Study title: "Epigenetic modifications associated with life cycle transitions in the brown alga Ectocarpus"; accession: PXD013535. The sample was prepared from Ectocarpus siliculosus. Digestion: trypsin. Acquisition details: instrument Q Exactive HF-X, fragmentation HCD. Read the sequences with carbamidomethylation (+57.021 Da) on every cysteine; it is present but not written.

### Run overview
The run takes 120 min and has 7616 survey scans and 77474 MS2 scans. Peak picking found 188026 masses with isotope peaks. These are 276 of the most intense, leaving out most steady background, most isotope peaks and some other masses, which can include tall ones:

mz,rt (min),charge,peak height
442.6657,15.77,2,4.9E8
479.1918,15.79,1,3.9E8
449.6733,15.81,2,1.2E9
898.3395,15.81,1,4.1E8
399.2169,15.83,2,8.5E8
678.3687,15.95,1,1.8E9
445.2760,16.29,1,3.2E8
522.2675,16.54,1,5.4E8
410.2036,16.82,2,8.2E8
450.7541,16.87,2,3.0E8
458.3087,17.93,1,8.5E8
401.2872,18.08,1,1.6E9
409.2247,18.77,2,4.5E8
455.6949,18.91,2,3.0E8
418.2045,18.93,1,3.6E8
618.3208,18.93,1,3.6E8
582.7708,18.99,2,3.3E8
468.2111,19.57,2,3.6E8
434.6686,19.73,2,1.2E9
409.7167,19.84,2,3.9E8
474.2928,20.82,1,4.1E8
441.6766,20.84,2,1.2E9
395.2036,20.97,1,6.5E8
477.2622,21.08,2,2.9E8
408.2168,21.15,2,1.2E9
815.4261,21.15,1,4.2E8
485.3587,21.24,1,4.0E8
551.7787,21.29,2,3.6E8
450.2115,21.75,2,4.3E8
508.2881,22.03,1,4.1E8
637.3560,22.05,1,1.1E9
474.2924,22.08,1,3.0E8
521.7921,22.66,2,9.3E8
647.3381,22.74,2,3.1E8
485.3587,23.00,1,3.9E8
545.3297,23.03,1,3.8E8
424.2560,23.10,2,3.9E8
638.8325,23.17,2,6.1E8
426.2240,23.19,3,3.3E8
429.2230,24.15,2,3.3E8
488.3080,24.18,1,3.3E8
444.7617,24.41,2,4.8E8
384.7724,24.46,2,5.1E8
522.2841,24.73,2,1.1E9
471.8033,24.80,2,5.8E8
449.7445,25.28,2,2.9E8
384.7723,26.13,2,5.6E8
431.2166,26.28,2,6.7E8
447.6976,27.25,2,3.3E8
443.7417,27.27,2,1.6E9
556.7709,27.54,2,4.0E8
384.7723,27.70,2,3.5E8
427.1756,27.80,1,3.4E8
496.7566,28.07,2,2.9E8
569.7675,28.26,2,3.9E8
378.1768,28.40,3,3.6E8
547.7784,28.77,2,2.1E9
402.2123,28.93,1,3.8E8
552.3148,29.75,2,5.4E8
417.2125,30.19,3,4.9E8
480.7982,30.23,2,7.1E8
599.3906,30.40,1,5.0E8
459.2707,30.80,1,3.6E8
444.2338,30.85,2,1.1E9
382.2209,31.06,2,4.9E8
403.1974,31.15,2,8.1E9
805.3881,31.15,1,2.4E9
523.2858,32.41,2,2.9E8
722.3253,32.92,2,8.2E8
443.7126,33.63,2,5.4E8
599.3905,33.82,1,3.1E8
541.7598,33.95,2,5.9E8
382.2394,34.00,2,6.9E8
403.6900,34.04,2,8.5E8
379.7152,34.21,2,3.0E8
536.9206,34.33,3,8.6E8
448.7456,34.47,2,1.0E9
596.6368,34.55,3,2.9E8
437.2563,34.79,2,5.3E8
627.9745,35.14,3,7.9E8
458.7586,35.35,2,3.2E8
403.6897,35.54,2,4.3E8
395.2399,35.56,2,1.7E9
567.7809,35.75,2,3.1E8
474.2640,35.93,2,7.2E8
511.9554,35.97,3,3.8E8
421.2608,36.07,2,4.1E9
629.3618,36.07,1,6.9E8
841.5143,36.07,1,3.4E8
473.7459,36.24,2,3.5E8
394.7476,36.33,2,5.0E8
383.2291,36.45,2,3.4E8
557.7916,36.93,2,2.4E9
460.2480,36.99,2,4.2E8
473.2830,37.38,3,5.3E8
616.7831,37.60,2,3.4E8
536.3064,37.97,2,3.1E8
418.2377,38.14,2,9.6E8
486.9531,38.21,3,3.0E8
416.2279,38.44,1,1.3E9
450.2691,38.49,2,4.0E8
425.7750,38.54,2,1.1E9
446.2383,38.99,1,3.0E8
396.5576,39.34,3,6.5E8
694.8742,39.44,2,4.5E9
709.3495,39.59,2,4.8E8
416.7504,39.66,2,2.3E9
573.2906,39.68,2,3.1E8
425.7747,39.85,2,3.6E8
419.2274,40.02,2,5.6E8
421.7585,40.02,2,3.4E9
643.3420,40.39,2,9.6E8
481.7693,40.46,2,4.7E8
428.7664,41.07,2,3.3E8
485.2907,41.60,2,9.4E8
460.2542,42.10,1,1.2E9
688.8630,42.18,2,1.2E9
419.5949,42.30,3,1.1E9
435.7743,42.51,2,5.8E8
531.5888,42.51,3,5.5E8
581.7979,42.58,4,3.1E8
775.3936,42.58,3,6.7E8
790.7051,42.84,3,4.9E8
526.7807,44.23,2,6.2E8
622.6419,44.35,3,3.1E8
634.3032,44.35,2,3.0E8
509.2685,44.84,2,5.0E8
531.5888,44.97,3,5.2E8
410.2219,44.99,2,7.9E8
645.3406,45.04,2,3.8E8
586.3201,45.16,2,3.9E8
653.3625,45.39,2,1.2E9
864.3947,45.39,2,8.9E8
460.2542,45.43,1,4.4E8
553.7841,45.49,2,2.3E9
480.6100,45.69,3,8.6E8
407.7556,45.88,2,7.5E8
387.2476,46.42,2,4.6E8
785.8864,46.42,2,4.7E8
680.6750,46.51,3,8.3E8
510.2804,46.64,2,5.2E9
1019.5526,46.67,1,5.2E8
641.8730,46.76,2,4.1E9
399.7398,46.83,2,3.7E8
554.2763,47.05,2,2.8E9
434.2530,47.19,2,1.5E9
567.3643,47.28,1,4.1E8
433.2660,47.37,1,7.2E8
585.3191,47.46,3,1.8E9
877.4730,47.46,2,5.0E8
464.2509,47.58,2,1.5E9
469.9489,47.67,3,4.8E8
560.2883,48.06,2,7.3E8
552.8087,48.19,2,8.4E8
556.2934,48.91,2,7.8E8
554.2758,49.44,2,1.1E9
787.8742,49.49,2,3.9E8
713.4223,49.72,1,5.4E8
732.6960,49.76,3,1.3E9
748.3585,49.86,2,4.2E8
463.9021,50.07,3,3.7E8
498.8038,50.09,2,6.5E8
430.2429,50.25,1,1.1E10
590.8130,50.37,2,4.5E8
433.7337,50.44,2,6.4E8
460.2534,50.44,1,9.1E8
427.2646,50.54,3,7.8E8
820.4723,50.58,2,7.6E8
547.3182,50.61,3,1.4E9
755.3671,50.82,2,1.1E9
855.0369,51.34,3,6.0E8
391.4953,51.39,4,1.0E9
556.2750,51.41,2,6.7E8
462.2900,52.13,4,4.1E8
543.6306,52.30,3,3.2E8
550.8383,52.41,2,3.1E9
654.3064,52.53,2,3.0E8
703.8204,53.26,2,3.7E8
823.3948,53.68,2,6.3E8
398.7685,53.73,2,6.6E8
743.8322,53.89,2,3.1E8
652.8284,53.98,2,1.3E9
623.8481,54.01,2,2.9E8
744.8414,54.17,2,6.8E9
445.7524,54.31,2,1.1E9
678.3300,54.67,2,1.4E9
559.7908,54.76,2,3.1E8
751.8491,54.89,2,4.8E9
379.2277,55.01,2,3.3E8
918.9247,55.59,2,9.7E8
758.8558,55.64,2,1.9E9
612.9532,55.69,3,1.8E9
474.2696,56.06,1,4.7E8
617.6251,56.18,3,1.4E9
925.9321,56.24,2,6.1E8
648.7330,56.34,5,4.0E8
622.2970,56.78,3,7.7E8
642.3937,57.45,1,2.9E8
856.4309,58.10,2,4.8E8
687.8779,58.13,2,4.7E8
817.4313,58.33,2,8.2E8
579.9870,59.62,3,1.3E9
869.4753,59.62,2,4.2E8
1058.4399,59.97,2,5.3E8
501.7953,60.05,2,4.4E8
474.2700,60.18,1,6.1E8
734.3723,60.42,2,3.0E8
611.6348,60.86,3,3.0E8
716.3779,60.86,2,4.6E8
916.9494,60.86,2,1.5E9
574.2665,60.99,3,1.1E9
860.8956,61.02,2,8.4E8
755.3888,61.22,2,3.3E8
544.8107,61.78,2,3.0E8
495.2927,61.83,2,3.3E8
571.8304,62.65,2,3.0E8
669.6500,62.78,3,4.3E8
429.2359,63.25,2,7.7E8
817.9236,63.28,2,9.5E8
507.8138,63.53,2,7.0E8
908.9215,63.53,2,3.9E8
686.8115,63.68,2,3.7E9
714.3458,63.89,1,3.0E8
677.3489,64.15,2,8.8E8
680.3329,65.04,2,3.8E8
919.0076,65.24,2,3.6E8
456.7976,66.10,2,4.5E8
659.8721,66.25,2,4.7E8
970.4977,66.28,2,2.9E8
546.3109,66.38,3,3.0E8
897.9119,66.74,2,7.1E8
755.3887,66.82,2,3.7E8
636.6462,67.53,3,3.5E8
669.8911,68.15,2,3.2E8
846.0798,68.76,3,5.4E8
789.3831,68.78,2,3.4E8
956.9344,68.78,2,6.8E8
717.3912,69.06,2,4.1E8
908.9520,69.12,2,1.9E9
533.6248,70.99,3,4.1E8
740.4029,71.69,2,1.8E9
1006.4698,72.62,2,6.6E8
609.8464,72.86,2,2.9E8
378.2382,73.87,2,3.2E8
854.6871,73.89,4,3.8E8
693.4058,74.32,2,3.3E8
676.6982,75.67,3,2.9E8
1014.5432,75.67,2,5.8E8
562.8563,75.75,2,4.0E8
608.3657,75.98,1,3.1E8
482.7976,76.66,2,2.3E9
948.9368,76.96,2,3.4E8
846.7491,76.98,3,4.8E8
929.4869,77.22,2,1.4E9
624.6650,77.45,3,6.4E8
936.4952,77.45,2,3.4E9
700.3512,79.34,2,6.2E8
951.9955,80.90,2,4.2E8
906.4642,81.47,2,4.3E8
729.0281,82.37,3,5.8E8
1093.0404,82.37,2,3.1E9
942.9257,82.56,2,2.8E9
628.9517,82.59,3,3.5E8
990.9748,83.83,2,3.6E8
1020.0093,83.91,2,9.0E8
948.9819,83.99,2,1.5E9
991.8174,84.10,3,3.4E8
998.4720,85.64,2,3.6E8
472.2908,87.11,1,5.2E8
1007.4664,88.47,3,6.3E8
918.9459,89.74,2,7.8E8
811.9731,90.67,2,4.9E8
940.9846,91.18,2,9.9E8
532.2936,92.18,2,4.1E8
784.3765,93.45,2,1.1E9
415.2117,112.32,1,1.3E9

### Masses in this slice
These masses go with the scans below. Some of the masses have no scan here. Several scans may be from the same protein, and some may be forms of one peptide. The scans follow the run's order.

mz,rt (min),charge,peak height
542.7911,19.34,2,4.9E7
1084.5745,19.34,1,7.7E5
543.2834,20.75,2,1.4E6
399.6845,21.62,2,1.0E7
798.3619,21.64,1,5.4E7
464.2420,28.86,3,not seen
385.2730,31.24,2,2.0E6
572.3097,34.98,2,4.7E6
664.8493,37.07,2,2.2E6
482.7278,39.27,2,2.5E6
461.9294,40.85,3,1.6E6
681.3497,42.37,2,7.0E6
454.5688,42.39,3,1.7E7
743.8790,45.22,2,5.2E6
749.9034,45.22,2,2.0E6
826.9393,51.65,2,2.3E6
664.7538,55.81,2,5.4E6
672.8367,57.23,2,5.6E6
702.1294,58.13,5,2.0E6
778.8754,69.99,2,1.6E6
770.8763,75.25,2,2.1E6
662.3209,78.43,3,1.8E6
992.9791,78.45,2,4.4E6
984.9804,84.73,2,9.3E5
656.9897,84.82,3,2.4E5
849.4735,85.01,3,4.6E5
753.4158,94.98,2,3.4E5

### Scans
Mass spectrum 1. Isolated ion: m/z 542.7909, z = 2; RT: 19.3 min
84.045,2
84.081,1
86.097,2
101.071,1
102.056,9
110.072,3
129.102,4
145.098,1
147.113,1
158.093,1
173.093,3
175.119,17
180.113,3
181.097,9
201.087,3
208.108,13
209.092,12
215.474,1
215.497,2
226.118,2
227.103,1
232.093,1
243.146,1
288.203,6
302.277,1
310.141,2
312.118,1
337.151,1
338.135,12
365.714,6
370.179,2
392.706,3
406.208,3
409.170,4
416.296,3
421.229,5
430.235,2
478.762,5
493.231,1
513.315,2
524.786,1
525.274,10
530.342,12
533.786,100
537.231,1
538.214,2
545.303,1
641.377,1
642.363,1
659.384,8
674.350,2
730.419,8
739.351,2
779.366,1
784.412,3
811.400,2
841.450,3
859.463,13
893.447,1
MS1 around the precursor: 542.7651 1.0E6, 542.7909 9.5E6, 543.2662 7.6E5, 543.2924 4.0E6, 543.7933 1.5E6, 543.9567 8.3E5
What each peak is:
- 175.119: y1
- 288.203: y2
- 416.296: y3
- 530.342: y4
- 659.384: y5
- 730.419: y6
- 365.714: y6^2
- 859.463: y7
- 430.235: y7^2
- 478.762: y8^2
- 226.118: b2
- 158.093: y1-NH3
- 513.315: y4-NH3
- 641.377: y5-H2O
- 642.363: y5-NH3
- 841.450: y7-H2O
- 421.229: y7-H2O^2
- 208.108: b2-H2O
- 209.092: b2-NH3
- 337.151: b3-H2O
- 338.135: b3-NH3
- 409.170: b4-NH3
- 537.231: b5-H2O
- 538.214: b5-NH3
- 779.366: b7-H2O
- 101.071: a1
- 533.786: precursor-H2O^2
- 173.093: internal-EA-CO
- 201.087: internal-EA
- 227.103: internal-PE
- 243.146: internal-NK
- 84.045: E-H2O immonium
- 84.081: K-NH3 immonium
- 86.097: L/I immonium
- 102.056: E immonium
Putative peptide: QPEAENKIR
Estimated probability: 99%
Alternative assignments: none close
Protein: ATP synthase F0 sector subunit C (atpH, D1J793)

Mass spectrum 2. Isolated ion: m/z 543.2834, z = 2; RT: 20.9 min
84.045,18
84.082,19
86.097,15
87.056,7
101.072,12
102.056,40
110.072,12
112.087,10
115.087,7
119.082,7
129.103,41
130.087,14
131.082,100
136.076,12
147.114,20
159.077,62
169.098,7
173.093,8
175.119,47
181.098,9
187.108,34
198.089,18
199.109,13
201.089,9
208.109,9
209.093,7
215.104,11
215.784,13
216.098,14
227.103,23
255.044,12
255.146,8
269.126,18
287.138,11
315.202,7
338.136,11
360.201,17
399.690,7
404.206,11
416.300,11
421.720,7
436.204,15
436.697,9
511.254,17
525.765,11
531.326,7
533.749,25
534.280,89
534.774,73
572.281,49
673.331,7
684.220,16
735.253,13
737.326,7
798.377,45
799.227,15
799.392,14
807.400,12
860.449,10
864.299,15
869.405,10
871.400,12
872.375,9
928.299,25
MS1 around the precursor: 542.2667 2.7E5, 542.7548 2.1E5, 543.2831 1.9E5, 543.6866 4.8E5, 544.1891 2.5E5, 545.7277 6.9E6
Against scan 1, this peptide measures about 0.99 Da heavier. Recurring here: that scan's y1 and y3. Moved by the same mass: that scan's y4 to 531.326, y7 to 860.449.
What each peak is:
- 175.119: y1
- 416.300: y3
- 531.326: y4
- 860.449: y7
- 399.690: b7^2
- 421.720: y7-H2O^2
- 208.109: b2-H2O
- 209.093: b2-NH3
- 338.136: b3-NH3
- 101.072: a1
- 534.280: precursor-H2O^2
- 534.774: precursor-NH3^2
- 84.045: E-H2O immonium
- 84.082: K-NH3 immonium
- 86.097: L/I immonium
- 102.056: E immonium
- 112.087: R-NH3 immonium
Putative peptide: QPEAEN(+0.98)KIR
Estimated probability: 70%
Alternative assignments: none close
Protein: ATP synthase F0 sector subunit C (atpH, D1J793), if the peptide is right

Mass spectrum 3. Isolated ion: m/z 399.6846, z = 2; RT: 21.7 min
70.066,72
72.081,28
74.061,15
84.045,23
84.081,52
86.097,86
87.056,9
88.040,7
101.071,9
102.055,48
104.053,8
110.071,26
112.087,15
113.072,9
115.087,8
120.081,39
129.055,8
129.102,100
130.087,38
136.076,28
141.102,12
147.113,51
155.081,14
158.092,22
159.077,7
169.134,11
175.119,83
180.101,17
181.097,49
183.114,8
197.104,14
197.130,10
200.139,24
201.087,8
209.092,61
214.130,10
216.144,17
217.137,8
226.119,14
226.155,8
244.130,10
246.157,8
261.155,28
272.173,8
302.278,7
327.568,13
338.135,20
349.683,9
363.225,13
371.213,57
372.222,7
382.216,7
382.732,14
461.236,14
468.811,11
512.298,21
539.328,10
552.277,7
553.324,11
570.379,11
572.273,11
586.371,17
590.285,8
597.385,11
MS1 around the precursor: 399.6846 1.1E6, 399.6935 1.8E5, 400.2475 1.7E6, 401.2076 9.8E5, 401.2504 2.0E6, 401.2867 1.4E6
What each peak is:
- 147.113: y1
- 261.155: y2
- 461.236: y4
- 209.092: b2
- 338.135: b3
- 129.102: y1-H2O
- 130.087: y1-NH3
- 244.130: y2-NH3
- 572.273: y5-H2O
- 84.045: a1
- 181.097: a2
- 70.066: P immonium
- 84.081: K-NH3 immonium
- 87.056: N immonium
- 101.071: Q immonium
- 102.055: E immonium
Putative peptide: (-17.03)-QPEAENK
Estimated probability: 95%
Alternative assignments: none close
Protein: ATP synthase F0 sector subunit C (atpH, D1J793)

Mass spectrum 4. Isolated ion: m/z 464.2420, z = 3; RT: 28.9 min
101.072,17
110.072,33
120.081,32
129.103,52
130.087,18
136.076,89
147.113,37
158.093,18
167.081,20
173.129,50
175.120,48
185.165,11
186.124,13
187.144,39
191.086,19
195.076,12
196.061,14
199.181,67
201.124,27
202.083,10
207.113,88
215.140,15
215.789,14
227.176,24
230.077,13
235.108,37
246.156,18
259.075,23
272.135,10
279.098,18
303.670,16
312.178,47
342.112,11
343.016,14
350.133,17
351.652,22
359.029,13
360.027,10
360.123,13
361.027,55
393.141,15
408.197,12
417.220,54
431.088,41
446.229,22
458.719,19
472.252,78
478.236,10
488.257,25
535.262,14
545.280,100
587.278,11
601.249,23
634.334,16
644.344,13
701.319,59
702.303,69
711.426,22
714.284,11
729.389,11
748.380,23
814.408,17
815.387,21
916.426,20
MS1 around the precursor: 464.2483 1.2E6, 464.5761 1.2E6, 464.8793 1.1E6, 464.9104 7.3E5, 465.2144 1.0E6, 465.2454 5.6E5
What each peak is: no ion series assigned
Putative peptide: unidentified

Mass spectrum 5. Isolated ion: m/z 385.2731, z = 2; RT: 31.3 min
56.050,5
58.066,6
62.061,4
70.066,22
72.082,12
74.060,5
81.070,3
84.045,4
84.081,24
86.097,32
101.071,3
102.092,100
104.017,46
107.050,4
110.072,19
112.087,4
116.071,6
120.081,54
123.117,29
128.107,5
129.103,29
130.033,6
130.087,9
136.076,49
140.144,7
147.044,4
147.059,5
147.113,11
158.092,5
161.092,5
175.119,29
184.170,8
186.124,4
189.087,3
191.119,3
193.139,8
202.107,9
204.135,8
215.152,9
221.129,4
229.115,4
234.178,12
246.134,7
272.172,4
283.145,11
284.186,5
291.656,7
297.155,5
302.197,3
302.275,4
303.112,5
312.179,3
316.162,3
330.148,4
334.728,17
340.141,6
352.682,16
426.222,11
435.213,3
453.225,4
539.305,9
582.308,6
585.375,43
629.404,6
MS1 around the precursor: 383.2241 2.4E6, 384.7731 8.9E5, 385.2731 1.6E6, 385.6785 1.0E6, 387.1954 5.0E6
What each peak is: no ion series assigned
Putative peptide: unknown

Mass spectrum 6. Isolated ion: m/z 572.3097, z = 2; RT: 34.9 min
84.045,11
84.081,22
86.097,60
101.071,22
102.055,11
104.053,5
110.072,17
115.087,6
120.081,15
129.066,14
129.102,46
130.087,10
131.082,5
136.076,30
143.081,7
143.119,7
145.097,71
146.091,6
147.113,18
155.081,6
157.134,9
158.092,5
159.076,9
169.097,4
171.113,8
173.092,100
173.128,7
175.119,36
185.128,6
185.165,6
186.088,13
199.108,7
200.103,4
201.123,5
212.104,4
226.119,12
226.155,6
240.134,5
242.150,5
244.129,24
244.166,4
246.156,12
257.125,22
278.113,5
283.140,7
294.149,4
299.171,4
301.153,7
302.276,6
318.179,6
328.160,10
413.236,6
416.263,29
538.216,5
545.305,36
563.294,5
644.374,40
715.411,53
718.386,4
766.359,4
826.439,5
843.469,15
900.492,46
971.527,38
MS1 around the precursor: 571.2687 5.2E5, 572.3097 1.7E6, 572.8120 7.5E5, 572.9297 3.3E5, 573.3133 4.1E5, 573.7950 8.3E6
What each peak is:
- 175.119: y1
- 246.156: y2
- 416.263: y4
- 545.305: y5
- 644.374: y6
- 715.411: y7
- 843.469: y8
- 900.492: y9
- 971.527: y10
- 173.092: b2
- 244.129: b3
- 301.153: b4
- 158.092: y1-NH3
- 826.439: y8-NH3
- 413.236: y8-H2O^2
- 155.081: b2-H2O
- 226.119: b3-H2O
- 283.140: b4-H2O
- 145.097: a2
- 115.087: internal-AA-CO
- 129.066: internal-AG
- 143.081: internal-AA
- 143.119: internal-AV-CO
- 157.134: internal-IA-CO
- 171.113: internal-AV
- 185.128: internal-IA
- 186.088: internal-GQ
- 200.103: internal-QA
- 242.150: internal-GIA
- 257.125: internal-AGQ
- 299.171: internal-QAV
- 328.160: internal-AAGQ
- 84.045: E-H2O immonium
- 86.097: L/I immonium
- 101.071: Q immonium
- 102.055: E immonium
Putative peptide: TAAGQAVEGIAR
Estimated probability: 99%
Alternative assignments: none close
Protein: ATP synthase F0 sector subunit C (atpH, D1J793)

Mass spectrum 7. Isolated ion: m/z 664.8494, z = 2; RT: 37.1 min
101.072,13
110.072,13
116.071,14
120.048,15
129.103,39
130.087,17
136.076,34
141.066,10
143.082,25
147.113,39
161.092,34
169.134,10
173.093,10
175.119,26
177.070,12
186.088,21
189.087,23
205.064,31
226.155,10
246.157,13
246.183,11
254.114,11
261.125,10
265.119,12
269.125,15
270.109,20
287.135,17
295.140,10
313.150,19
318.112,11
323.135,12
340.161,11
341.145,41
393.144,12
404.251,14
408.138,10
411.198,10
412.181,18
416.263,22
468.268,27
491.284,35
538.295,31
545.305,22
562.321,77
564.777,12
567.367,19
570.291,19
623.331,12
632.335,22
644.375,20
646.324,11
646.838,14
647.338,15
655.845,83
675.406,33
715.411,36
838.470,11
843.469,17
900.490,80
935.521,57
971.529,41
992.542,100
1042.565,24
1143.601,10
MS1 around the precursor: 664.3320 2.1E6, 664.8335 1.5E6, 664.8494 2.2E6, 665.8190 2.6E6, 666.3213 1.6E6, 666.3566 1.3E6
Compared with scan 6, this peptide measures about 185.08 Da heavier. Shared peaks include scan 6's y2, y4, y5, y6, y7, y8, y9 and y10.
What each peak is:
- 175.119: y1
- 246.157: y2
- 416.263: y4
- 545.305: y5
- 644.375: y6
- 715.411: y7
- 843.469: y8
- 900.490: y9
- 971.529: y10
- 1042.565: y11
- 186.088: b2
- 287.135: b3
- 269.125: b3-H2O
- 270.109: b3-NH3
- 340.161: b4-H2O
- 341.145: b4-NH3
- 411.198: b5-H2O
- 412.181: b5-NH3
- 101.072: a1
- 655.845: precursor-H2O^2
Putative peptide: QGTAAGQAVEGIAR
Estimated probability: 99%
Alternative assignments: none close
Protein: ATP synthase F0 sector subunit C (atpH, D1J793)

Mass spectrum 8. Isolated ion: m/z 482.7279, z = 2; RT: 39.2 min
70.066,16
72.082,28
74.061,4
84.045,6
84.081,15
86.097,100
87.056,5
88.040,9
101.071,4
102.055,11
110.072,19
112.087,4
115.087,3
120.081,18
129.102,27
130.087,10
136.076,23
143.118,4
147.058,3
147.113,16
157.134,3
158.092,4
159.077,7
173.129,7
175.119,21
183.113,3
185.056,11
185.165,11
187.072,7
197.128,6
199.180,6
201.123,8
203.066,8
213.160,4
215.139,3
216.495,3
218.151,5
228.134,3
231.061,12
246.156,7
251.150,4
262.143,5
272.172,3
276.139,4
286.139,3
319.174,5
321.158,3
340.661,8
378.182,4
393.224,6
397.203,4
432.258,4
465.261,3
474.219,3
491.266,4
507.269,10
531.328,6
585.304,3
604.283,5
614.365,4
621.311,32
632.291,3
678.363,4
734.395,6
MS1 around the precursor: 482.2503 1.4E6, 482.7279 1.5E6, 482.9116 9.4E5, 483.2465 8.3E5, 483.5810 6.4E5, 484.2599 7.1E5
What each peak is:
- 175.119: y1
- 246.156: y2
- 393.224: y3
- 507.269: y4
- 621.311: y5
- 734.395: y6
- 231.061: b2
- 158.092: y1-NH3
- 604.283: y5-NH3
- 88.040: a1
- 203.066: a2
- 474.219: precursor-NH3^2
- 228.134: internal-IN
- 86.097: L/I immonium
- 87.056: N immonium
- 112.087: R-NH3 immonium
- 120.081: F immonium
Putative peptide: DDINNFAR
Estimated probability: 99%
Alternative assignments: none close
Protein: Serine hydroxymethyltransferase (SHMT2, D8LUA3)

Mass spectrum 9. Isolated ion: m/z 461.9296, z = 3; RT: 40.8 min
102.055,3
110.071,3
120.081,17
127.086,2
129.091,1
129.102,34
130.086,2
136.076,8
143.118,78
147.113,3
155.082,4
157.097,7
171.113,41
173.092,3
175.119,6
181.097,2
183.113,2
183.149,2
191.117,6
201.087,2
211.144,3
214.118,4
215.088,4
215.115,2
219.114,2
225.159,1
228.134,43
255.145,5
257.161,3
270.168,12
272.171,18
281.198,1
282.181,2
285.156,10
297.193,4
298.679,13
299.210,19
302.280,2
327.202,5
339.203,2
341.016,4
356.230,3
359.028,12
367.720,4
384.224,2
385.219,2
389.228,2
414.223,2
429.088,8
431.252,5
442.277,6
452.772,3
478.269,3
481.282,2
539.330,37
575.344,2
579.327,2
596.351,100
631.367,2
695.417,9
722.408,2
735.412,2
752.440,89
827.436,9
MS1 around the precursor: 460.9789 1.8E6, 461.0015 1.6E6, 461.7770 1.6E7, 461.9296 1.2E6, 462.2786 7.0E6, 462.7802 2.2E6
What each peak is:
- 175.119: y1
- 827.436: y7
- 414.223: y7^2
- 478.269: y8^2
- 389.228: y10^3
- 219.114: b2
- 215.115: y2-NH3
- 539.330: b5-H2O
- 270.168: b5-H2O^2
- 191.117: a2
- 102.055: E immonium
- 120.081: F immonium
Putative peptide: FAPLKPEQIQGR
Estimated probability: 90%
Alternative assignments: none close
Protein: AAA+ ATPase domain-containing protein (Esi_0041_0028, D8LMR9)
Likely co-fragmented peptide: AVGVGPGIPR (2+), giving b2 171.113, b3 228.134, y2 272.171, b4 327.202, b5 384.224, y4 442.277, y6 596.351, y7 695.417, y8 752.440

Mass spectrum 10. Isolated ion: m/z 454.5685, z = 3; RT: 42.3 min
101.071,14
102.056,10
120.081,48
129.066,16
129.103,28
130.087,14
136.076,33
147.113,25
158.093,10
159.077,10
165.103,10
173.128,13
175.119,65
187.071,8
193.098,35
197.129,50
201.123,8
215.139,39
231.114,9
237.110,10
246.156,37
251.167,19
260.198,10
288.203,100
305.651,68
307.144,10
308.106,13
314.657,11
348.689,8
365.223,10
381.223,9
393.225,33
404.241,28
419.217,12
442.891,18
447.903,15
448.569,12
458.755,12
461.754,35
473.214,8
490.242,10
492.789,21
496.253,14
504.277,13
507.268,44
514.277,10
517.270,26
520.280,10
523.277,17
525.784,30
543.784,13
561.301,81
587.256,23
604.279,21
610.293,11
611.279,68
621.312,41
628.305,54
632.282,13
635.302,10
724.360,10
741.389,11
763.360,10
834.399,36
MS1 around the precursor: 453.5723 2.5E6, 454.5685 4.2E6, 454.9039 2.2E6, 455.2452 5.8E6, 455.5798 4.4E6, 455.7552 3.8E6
Compared with scan 8, this peptide measures about 397.24 Da heavier. The peaks in common include that scan's y1, y2, y3, y4 and y5. Shifted by that mass: that scan's b2 to 628.305 (b5 here).
What each peak is:
- 175.119: y1
- 246.156: y2
- 393.225: y3
- 507.268: y4
- 621.312: y5
- 628.305: b5
- 314.657: b5^2
- 741.389: b6
- 158.093: y1-NH3
- 490.242: y4-NH3
- 604.279: y5-NH3
- 381.223: b3-NH3
- 496.253: b4-NH3
- 610.293: b5-H2O
- 611.279: b5-NH3
- 305.651: b5-H2O^2
- 724.360: b6-NH3
- 419.217: b7-H2O^2
- 101.071: a1
- 448.569: precursor-H2O^3
- 120.081: F immonium
Putative peptide: QLRDDINNFAR
Estimated probability: 99%
Alternative assignments: none close
Protein: Serine hydroxymethyltransferase (SHMT2, D8LUA3)

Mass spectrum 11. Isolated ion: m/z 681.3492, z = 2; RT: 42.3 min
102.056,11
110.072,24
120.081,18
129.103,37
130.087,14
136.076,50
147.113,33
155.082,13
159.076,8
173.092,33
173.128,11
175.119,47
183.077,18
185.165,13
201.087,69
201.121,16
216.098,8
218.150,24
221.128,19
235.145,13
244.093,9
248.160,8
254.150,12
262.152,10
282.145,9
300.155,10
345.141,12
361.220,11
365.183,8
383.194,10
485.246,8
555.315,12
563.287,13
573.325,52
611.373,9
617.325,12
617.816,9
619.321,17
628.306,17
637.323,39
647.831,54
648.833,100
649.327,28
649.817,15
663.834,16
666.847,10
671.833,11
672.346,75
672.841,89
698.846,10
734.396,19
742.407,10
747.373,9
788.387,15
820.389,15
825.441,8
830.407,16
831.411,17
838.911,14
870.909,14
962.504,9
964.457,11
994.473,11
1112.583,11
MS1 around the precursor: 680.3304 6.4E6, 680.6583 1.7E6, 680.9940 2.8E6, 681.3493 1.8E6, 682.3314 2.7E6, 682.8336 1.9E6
Compared with scan 8, this peptide measures about 397.24 Da heavier. The peaks in common include scan 8's y1 and y6. Shifted by that mass: scan 8's b2 to 628.306 (b5 here).
What each peak is:
- 175.119: y1
- 734.396: y6
- 964.457: y8
- 617.325: y10^2
- 628.306: b5
- 485.246: b8^2
- 831.411: y7-H2O
- 672.346: precursor-H2O^2
- 672.841: precursor-NH3^2
- 120.081: F immonium
Putative peptide: QLRDDINNFAR
Estimated probability: 99%
Alternative assignments: none close
Protein: Serine hydroxymethyltransferase (SHMT2, D8LUA3)

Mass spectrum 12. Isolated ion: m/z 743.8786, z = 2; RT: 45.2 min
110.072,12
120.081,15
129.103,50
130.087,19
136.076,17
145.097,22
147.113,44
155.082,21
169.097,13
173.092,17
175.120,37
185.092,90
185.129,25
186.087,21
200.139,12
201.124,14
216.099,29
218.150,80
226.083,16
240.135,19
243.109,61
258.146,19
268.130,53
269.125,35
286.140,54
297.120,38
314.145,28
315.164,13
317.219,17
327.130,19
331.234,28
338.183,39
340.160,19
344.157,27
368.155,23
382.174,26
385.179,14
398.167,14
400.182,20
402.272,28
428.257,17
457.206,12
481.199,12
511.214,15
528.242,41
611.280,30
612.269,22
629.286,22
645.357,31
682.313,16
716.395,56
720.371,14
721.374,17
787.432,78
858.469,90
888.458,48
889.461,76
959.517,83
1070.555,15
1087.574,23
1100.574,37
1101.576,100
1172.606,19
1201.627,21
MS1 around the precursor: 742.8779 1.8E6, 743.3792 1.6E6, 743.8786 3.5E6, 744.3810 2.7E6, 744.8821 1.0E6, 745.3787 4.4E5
What each peak is:
- 147.113: y1
- 218.150: y2
- 331.234: y3
- 402.272: y4
- 645.357: y6
- 716.395: y7
- 787.432: y8
- 858.469: y9
- 959.517: y10
- 1087.574: y11
- 1201.627: y12
- 185.092: b2
- 286.140: b3
- 400.182: b4
- 528.242: b5
- 629.286: b6
- 129.103: y1-H2O
- 130.087: y1-NH3
- 200.139: y2-H2O
- 201.124: y2-NH3
- 1070.555: y11-NH3
- 268.130: b3-H2O
- 382.174: b4-H2O
- 511.214: b5-NH3
- 611.280: b6-H2O
- 612.269: b6-NH3
- 682.313: b7-H2O
- 258.146: a3
- 145.097: internal-AT-CO
- 155.082: internal-AT-H2O
- 173.092: internal-AT
- 185.129: internal-AI
- 186.087: internal-AN
- 216.099: internal-TN
- 243.109: internal-NQ
- 315.164: internal-TAAA
- 344.157: internal-TNQ
Putative peptide: (+42.01)-AATNQTAAANEAIAK
Estimated probability: 99%
Alternative assignments: none close
Protein: Uncharacterized protein (Esi_0041_0163, D8LMY9)

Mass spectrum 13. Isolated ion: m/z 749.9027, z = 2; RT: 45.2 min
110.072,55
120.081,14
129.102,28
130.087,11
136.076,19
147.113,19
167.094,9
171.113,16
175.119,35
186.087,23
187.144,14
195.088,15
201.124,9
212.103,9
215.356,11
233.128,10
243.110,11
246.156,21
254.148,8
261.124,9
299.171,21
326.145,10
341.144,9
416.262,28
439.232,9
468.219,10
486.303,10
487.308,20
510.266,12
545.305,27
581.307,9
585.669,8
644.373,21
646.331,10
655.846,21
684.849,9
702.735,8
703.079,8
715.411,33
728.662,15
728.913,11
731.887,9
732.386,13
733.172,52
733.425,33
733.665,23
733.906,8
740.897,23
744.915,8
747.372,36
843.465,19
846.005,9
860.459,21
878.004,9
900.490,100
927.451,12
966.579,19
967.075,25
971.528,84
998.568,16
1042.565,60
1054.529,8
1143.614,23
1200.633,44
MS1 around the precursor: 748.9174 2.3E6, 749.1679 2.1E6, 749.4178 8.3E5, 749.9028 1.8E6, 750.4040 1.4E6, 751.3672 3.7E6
Against scan 7, the neutral mass is about 170.11 Da heavier. The peaks in common include scan 7's y4, y5, y6, y7, y8, y9, y10 and y11.
What each peak is:
- 175.119: y1
- 246.156: y2
- 416.262: y4
- 545.305: y5
- 644.373: y6
- 715.411: y7
- 843.465: y8
- 900.490: y9
- 971.528: y10
- 1042.565: y11
- 1143.614: y12
- 1200.633: y13
- 171.113: b2
- 299.171: b3
- 655.846: y14-H2O^2
- 684.849: y15-NH3^2
- 439.232: b5-H2O
- 510.266: b6-H2O
- 581.307: b7-H2O
- 740.897: precursor-H2O^2
- 186.087: internal-GQ
- 243.110: internal-GQG
Putative peptide: IGQGTAAGQAVEGIAR
Estimated probability: 99%
Alternative assignments: none close
Protein: ATP synthase F0 sector subunit C (atpH, D1J793)

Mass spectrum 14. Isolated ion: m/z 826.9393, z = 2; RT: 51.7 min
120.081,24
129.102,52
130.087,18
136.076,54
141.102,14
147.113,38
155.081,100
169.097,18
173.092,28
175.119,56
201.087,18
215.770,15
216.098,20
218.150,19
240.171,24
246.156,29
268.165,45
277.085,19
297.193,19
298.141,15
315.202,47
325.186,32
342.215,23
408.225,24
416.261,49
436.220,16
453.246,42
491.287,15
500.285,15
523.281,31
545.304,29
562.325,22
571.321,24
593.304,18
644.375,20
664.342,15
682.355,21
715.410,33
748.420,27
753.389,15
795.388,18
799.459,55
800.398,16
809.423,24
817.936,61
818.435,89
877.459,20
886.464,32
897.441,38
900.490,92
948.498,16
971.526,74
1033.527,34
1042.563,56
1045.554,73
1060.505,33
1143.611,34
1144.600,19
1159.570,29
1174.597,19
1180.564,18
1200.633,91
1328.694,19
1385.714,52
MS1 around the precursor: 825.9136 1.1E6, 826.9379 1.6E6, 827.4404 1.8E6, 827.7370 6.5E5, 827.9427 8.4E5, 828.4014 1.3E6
Against scan 13, the neutral mass is about 154.07 Da heavier. Recurring here: that scan's y5, y6, y7, y9, y10, y11, y12 and y13. Shifted by that mass: scan 13's b2 to 325.186 (b4 here), b3 to 453.246 (b5 here).
What each peak is:
- 175.119: y1
- 246.156: y2
- 416.261: y4
- 545.304: y5
- 644.375: y6
- 715.410: y7
- 900.490: y9
- 971.526: y10
- 1042.563: y11
- 1143.611: y12
- 1200.633: y13
- 1328.694: y14
- 1385.714: y15
- 155.081: b2
- 268.165: b3
- 325.186: b4
- 453.246: b5
- 682.355: b8
- 753.389: b9
- 342.215: y3-NH3
- 436.220: b5-NH3
- 593.304: b7-H2O
- 664.342: b8-H2O
- 240.171: a3
- 297.193: a4
- 817.936: precursor-H2O^2
- 173.092: internal-TA
- 818.435: precursor-H2O^2 M+1
Putative peptide: PGIGQGTAAGQAVEGIAR
Estimated probability: 99%
Alternative assignments: none close
Protein: ATP synthase F0 sector subunit C (atpH, D1J793)

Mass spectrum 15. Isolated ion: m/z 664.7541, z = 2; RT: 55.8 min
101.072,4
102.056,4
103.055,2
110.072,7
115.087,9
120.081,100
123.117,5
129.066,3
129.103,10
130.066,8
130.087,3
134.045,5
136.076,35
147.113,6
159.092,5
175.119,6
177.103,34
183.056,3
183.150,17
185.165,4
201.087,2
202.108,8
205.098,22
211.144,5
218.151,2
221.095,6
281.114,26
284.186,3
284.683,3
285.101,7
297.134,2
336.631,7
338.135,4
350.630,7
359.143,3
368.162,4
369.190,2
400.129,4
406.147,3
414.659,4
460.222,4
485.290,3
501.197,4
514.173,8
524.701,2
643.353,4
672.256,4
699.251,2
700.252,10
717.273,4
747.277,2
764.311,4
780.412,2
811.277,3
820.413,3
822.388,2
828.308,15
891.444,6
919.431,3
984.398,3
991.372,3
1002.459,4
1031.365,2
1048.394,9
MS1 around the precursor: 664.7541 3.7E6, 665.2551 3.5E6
What each peak is: no ion series assigned
Putative peptide: no reliable match

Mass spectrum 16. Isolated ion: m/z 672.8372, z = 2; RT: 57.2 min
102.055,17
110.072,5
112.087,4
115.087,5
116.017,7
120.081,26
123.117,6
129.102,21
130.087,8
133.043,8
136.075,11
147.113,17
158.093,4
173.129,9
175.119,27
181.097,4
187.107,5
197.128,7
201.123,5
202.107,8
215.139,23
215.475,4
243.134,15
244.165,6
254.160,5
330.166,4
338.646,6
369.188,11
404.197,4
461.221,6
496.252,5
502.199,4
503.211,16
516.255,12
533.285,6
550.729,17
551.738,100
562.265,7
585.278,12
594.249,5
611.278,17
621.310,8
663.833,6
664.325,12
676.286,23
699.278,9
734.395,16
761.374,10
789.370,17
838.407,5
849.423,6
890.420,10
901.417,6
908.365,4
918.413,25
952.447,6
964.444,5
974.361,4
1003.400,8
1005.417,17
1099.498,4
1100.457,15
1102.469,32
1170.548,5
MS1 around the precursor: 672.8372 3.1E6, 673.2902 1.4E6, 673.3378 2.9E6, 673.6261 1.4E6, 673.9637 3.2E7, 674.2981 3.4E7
Relative to scan 10, this peptide measures about 17.02 Da lighter. The peaks in common include scan 10's y1 and y5. Moved by the same mass: that scan's b5 to 611.278.
What each peak is:
- 175.119: y1
- 621.310: y5
- 734.395: y6
- 849.423: y7
- 964.444: y8
- 496.252: b4
- 611.278: b5
- 838.407: b7
- 952.447: b8
- 1170.548: b10
- 158.093: y1-NH3
- 594.249: b5-NH3
- 197.128: a2
- 663.833: precursor-H2O^2
- 664.325: precursor-NH3^2
- 112.087: R-NH3 immonium
- 120.081: F immonium
Putative peptide: (-17.03)-QLRDDINNFAR
Estimated probability: 99%
Alternative assignments: none close
Protein: Serine hydroxymethyltransferase (SHMT2, D8LUA3)

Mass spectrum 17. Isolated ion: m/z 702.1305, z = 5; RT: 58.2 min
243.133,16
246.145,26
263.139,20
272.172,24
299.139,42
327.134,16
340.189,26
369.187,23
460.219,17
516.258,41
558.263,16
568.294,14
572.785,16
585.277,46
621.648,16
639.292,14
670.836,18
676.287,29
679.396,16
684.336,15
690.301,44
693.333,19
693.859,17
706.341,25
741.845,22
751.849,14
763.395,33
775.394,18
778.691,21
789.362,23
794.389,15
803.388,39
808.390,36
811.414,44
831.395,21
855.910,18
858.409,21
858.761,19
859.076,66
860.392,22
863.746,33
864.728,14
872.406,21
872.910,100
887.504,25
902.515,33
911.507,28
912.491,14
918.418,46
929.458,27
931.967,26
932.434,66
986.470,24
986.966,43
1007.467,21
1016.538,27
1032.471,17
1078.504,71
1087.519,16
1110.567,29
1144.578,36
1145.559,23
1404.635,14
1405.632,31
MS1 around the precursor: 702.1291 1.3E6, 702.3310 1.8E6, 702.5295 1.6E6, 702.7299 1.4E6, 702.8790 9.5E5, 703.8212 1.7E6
What each peak is: no ion series assigned
Putative peptide: not identified

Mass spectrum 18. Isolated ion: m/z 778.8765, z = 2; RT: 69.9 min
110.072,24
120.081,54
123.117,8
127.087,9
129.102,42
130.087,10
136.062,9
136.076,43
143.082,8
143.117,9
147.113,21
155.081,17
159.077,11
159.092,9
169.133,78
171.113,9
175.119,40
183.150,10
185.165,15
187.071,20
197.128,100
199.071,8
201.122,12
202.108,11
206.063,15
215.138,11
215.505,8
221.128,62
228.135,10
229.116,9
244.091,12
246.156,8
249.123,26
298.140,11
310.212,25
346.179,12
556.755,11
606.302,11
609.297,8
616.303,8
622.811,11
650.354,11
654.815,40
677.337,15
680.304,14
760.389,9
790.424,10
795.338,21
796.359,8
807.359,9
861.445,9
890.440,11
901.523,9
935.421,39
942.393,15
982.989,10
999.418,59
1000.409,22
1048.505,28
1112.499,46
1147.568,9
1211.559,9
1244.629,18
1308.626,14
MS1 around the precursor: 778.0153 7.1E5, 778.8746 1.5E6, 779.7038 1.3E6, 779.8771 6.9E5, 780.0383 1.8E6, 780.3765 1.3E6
What each peak is:
- 175.119: y1
- 680.304: y5
- 795.338: y6
- 942.393: y7
- 999.418: y8
- 1112.499: y9
- 556.755: y9^2
- 1211.559: y10
- 1308.626: y11
- 654.815: y11^2
- 249.123: b2
- 346.179: b3
- 616.303: y5-CH4SO
- 935.421: y8-CH4SO
- 1048.505: y9-CH4SO
- 1147.568: y10-CH4SO
- 1244.629: y11-CH4SO
- 221.128: a2
- 310.212: internal-PVI
- 120.081: F immonium
Putative peptide: TFPVIGFDQETM(+15.99)R
Estimated probability: 99%
Alternative assignments: none close
Protein: Serine hydroxymethyltransferase (SHMT2, D8LUA3)

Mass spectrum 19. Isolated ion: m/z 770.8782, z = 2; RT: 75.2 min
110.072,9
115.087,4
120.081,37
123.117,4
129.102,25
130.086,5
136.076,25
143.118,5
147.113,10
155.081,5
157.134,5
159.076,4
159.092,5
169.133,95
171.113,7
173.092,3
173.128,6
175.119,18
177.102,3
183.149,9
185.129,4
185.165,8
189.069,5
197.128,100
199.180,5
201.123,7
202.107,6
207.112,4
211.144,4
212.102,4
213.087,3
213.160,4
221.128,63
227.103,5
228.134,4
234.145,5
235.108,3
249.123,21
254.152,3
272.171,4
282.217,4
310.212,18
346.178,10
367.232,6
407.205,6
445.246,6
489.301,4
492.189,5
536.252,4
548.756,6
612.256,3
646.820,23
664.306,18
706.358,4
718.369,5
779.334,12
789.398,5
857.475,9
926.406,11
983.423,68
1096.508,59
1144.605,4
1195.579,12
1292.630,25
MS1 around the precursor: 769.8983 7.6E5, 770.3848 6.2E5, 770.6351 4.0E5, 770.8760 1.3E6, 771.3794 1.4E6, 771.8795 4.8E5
Against scan 18, the neutral mass is about 16.00 Da lighter. The peaks in common include that scan's b2, b3 and y1. Moved by the same mass: scan 18's y5 to 664.306, y6 to 779.334, y7 to 926.406, y8 to 983.423, y9 to 1096.508.
What each peak is:
- 175.119: y1
- 407.205: y3
- 536.252: y4
- 664.306: y5
- 779.334: y6
- 926.406: y7
- 983.423: y8
- 1096.508: y9
- 548.756: y9^2
- 1195.579: y10
- 1292.630: y11
- 646.820: y11^2
- 249.123: b2
- 346.178: b3
- 445.246: b4
- 221.128: a2
- 143.118: internal-IG-CO
- 169.133: internal-PV-CO
- 171.113: internal-IG
- 185.165: internal-VI-CO
- 197.128: internal-PV
- 213.160: internal-VI
- 310.212: internal-PVI
- 367.232: internal-PVIG
- 120.081: F immonium
Putative peptide: TFPVIGFDQETMR
Estimated probability: 99%
Alternative assignments: none close
Protein: Serine hydroxymethyltransferase (SHMT2, D8LUA3)

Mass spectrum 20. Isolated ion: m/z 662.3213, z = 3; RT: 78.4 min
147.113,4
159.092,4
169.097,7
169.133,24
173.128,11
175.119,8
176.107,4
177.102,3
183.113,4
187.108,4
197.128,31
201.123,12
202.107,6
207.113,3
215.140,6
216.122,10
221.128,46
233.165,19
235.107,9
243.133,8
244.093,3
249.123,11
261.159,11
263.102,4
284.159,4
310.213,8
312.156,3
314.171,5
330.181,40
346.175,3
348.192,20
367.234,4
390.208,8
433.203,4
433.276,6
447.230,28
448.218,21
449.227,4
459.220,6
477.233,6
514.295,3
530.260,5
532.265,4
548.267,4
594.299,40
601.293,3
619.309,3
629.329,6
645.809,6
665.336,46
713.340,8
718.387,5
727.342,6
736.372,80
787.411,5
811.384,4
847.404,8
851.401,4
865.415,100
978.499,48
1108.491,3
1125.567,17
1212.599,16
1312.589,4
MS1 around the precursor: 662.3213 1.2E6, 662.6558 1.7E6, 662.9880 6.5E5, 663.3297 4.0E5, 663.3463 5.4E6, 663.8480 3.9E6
Relative to scan 18, this peptide measures about 428.20 Da heavier. The peaks in common include scan 18's b2 and b3. Shifted by that mass: that scan's y5 to 1108.491 (y9 here).
What each peak is:
- 187.108: y2
- 284.159: y3
- 447.230: y4
- 851.401: y7
- 1108.491: y9
- 249.123: b2
- 346.175: b3
- 169.097: y2-H2O
- 787.411: y7-CH4SO
- 811.384: y14-H2O^2
- 221.128: a2
Putative peptide: TFPVIGFDQETM(+15.99)RYPAP
Estimated probability: 90%
Alternative assignments: none close
Protein: Serine hydroxymethyltransferase (SHMT2, D8LUA3)

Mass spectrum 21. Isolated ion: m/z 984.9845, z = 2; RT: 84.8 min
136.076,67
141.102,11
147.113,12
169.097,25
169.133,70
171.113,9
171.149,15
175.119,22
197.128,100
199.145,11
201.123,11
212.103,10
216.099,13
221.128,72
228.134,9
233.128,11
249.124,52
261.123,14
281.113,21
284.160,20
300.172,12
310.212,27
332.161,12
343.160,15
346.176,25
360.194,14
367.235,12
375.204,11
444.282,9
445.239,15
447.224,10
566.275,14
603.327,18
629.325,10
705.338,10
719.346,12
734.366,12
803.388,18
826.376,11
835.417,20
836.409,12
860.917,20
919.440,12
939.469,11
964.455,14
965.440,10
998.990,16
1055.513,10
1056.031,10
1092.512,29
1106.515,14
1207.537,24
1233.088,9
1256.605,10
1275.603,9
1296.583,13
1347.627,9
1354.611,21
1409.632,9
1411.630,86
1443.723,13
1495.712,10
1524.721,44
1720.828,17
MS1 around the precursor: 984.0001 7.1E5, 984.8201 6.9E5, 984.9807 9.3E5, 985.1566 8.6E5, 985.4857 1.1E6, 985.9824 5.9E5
Against scan 20, this peptide measures about 15.99 Da lighter. Recurring here: that scan's b2, b3, y3 and y4. Moved by the same mass: scan 20's y7 to 835.417, y9 to 1092.512.
What each peak is:
- 284.160: y3
- 447.224: y4
- 603.327: y5
- 734.366: y6
- 835.417: y7
- 964.455: y8
- 1092.512: y9
- 1207.537: y10
- 1354.611: y11
- 1411.630: y12
- 1524.721: y13
- 1720.828: y15
- 860.917: y15^2
- 249.124: b2
- 346.176: b3
- 445.239: b4
- 169.097: y2-H2O
- 803.388: y14-H2O^2
- 221.128: a2
- 169.133: internal-PV-CO
- 171.113: internal-IG
- 197.128: internal-PV
- 233.128: internal-YP-CO
- 261.123: internal-YP
- 310.212: internal-PVI
- 332.161: internal-YPA
- 367.235: internal-PVIG
- 629.325: internal-PVIGFD
- 136.076: Y immonium
Putative peptide: TFPVIGFDQETMRYPAP
Estimated probability: 99%
Alternative assignments: none close
Protein: Serine hydroxymethyltransferase (SHMT2, D8LUA3)

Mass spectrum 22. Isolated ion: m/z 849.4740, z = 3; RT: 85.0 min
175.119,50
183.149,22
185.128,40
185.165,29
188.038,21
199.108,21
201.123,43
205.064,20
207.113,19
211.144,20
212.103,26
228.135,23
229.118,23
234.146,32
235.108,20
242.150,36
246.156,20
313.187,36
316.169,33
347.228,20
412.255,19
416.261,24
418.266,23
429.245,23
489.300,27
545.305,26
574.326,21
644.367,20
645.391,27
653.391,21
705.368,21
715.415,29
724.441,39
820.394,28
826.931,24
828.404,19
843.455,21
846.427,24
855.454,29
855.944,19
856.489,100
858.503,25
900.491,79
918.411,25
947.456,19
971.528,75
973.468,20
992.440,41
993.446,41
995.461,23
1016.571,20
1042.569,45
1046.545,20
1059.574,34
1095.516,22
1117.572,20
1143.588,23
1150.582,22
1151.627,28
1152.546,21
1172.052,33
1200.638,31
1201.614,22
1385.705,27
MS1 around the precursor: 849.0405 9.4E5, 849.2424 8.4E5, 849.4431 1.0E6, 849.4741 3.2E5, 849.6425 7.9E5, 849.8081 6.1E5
Against scan 14, this peptide measures about 893.54 Da heavier. Shared peaks include that scan's y5, y6, y7, y9, y10, y11, y13 and y15.
What each peak is:
- 175.119: y1
- 246.156: y2
- 416.261: y4
- 545.305: y5
- 644.367: y6
- 715.415: y7
- 843.455: y8
- 900.491: y9
- 971.528: y10
- 1042.569: y11
- 1200.638: y13
- 1385.705: y15
- 826.931: y18^2
- 855.454: y19^2
- 242.150: b3
- 313.187: b4
- 412.255: b5
- 653.391: b8
- 724.441: b9
- 1059.574: y24-NH3^2
- 212.103: internal-GPG
- 228.135: internal-AVG
Putative peptide: AGLAVGLAAIGPGIGQGTAAGQAVEGIAR
Estimated probability: 99%
Alternative assignments: none close
Protein: ATP synthase F0 sector subunit C (atpH, D1J793)

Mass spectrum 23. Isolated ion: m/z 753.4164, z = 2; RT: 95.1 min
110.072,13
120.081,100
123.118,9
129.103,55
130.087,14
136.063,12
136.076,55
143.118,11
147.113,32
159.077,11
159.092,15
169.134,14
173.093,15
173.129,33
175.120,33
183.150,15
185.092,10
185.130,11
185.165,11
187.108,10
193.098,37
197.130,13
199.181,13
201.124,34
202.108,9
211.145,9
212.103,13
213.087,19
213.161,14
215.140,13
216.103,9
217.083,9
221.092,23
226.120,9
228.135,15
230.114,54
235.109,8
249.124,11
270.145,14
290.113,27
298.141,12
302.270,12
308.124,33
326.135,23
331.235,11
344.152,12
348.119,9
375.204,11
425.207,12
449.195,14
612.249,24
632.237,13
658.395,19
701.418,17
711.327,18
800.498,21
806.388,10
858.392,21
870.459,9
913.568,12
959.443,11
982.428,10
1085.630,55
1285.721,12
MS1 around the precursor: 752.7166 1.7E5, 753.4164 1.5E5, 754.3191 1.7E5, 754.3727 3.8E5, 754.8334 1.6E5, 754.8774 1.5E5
What each peak is:
- 147.113: y1
- 331.235: y3
- 701.418: y6
- 800.498: y7
- 913.568: y8
- 1085.630: y10
- 1285.721: y12
- 221.092: b2
- 308.124: b3
- 129.103: y1-H2O
- 130.087: y1-NH3
- 290.113: b3-H2O
- 193.098: a2
- 136.076: Y immonium
Putative peptide: GYSLGDIVQELALK
Estimated probability: 99%
Alternative assignments: none close
Protein: AAA+ ATPase domain-containing protein (Esi_0041_0028, D8LMR9)

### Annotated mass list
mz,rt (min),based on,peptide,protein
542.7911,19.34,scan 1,QPEAENKIR,atpH
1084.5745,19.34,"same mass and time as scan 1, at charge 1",QPEAENKIR,atpH
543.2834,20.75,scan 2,QPEAEN(+0.98)KIR (uncertain),"atpH, if the peptide is right"
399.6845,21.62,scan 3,(-17.03)-QPEAENK,atpH
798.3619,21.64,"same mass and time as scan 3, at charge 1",(-17.03)-QPEAENK,atpH
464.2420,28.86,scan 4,unknown,-
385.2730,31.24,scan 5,unknown,-
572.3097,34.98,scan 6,TAAGQAVEGIAR,atpH
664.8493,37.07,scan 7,QGTAAGQAVEGIAR,atpH
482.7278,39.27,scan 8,DDINNFAR,SHMT2
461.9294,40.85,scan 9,FAPLKPEQIQGR,AAA+ ATPase domain-containing protein (D8LMR9)
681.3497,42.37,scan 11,QLRDDINNFAR,SHMT2
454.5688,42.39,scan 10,QLRDDINNFAR,SHMT2
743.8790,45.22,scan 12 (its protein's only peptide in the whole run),(+42.01)-AATNQTAAANEAIAK,Uncharacterized protein (D8LMY9) (rests on one peptide)
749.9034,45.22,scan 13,IGQGTAAGQAVEGIAR,atpH
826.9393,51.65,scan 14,PGIGQGTAAGQAVEGIAR,atpH
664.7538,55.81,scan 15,unknown,-
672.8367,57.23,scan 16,(-17.03)-QLRDDINNFAR,SHMT2
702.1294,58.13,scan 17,unknown,-
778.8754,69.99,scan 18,TFPVIGFDQETM(+15.99)R,SHMT2
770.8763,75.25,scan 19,TFPVIGFDQETMR,SHMT2
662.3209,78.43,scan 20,TFPVIGFDQETM(+15.99)RYPAP,SHMT2
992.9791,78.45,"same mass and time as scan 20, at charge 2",TFPVIGFDQETM(+15.99)RYPAP,SHMT2
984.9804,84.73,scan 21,TFPVIGFDQETMRYPAP,SHMT2
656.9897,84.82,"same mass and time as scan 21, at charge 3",TFPVIGFDQETMRYPAP,SHMT2
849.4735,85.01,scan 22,AGLAVGLAAIGPGIGQGTAAGQAVEGIAR,atpH
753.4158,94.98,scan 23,GYSLGDIVQELALK,AAA+ ATPase domain-containing protein (D8LMR9)

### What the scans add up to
- Scans 1, 3, 6, 7, 13, 14 and 22: 7 peptides of ATP synthase F0 sector subunit C (atpH, D1J793). These scans cover residues 13-50 of its 82 residues. Scan 2 may belong here too.
- Scans 8, 10, 11, 16, 18, 19, 20 and 21: 4 peptides of Serine hydroxymethyltransferase (SHMT2, D8LUA3). These scans cover residues 464-491 of its 491 residues.
- Scans 9 and 23: 2 peptides of AAA+ ATPase domain-containing protein (Esi_0041_0028, D8LMR9). These scans cover residues 216-227 and 316-329 of its 382 residues.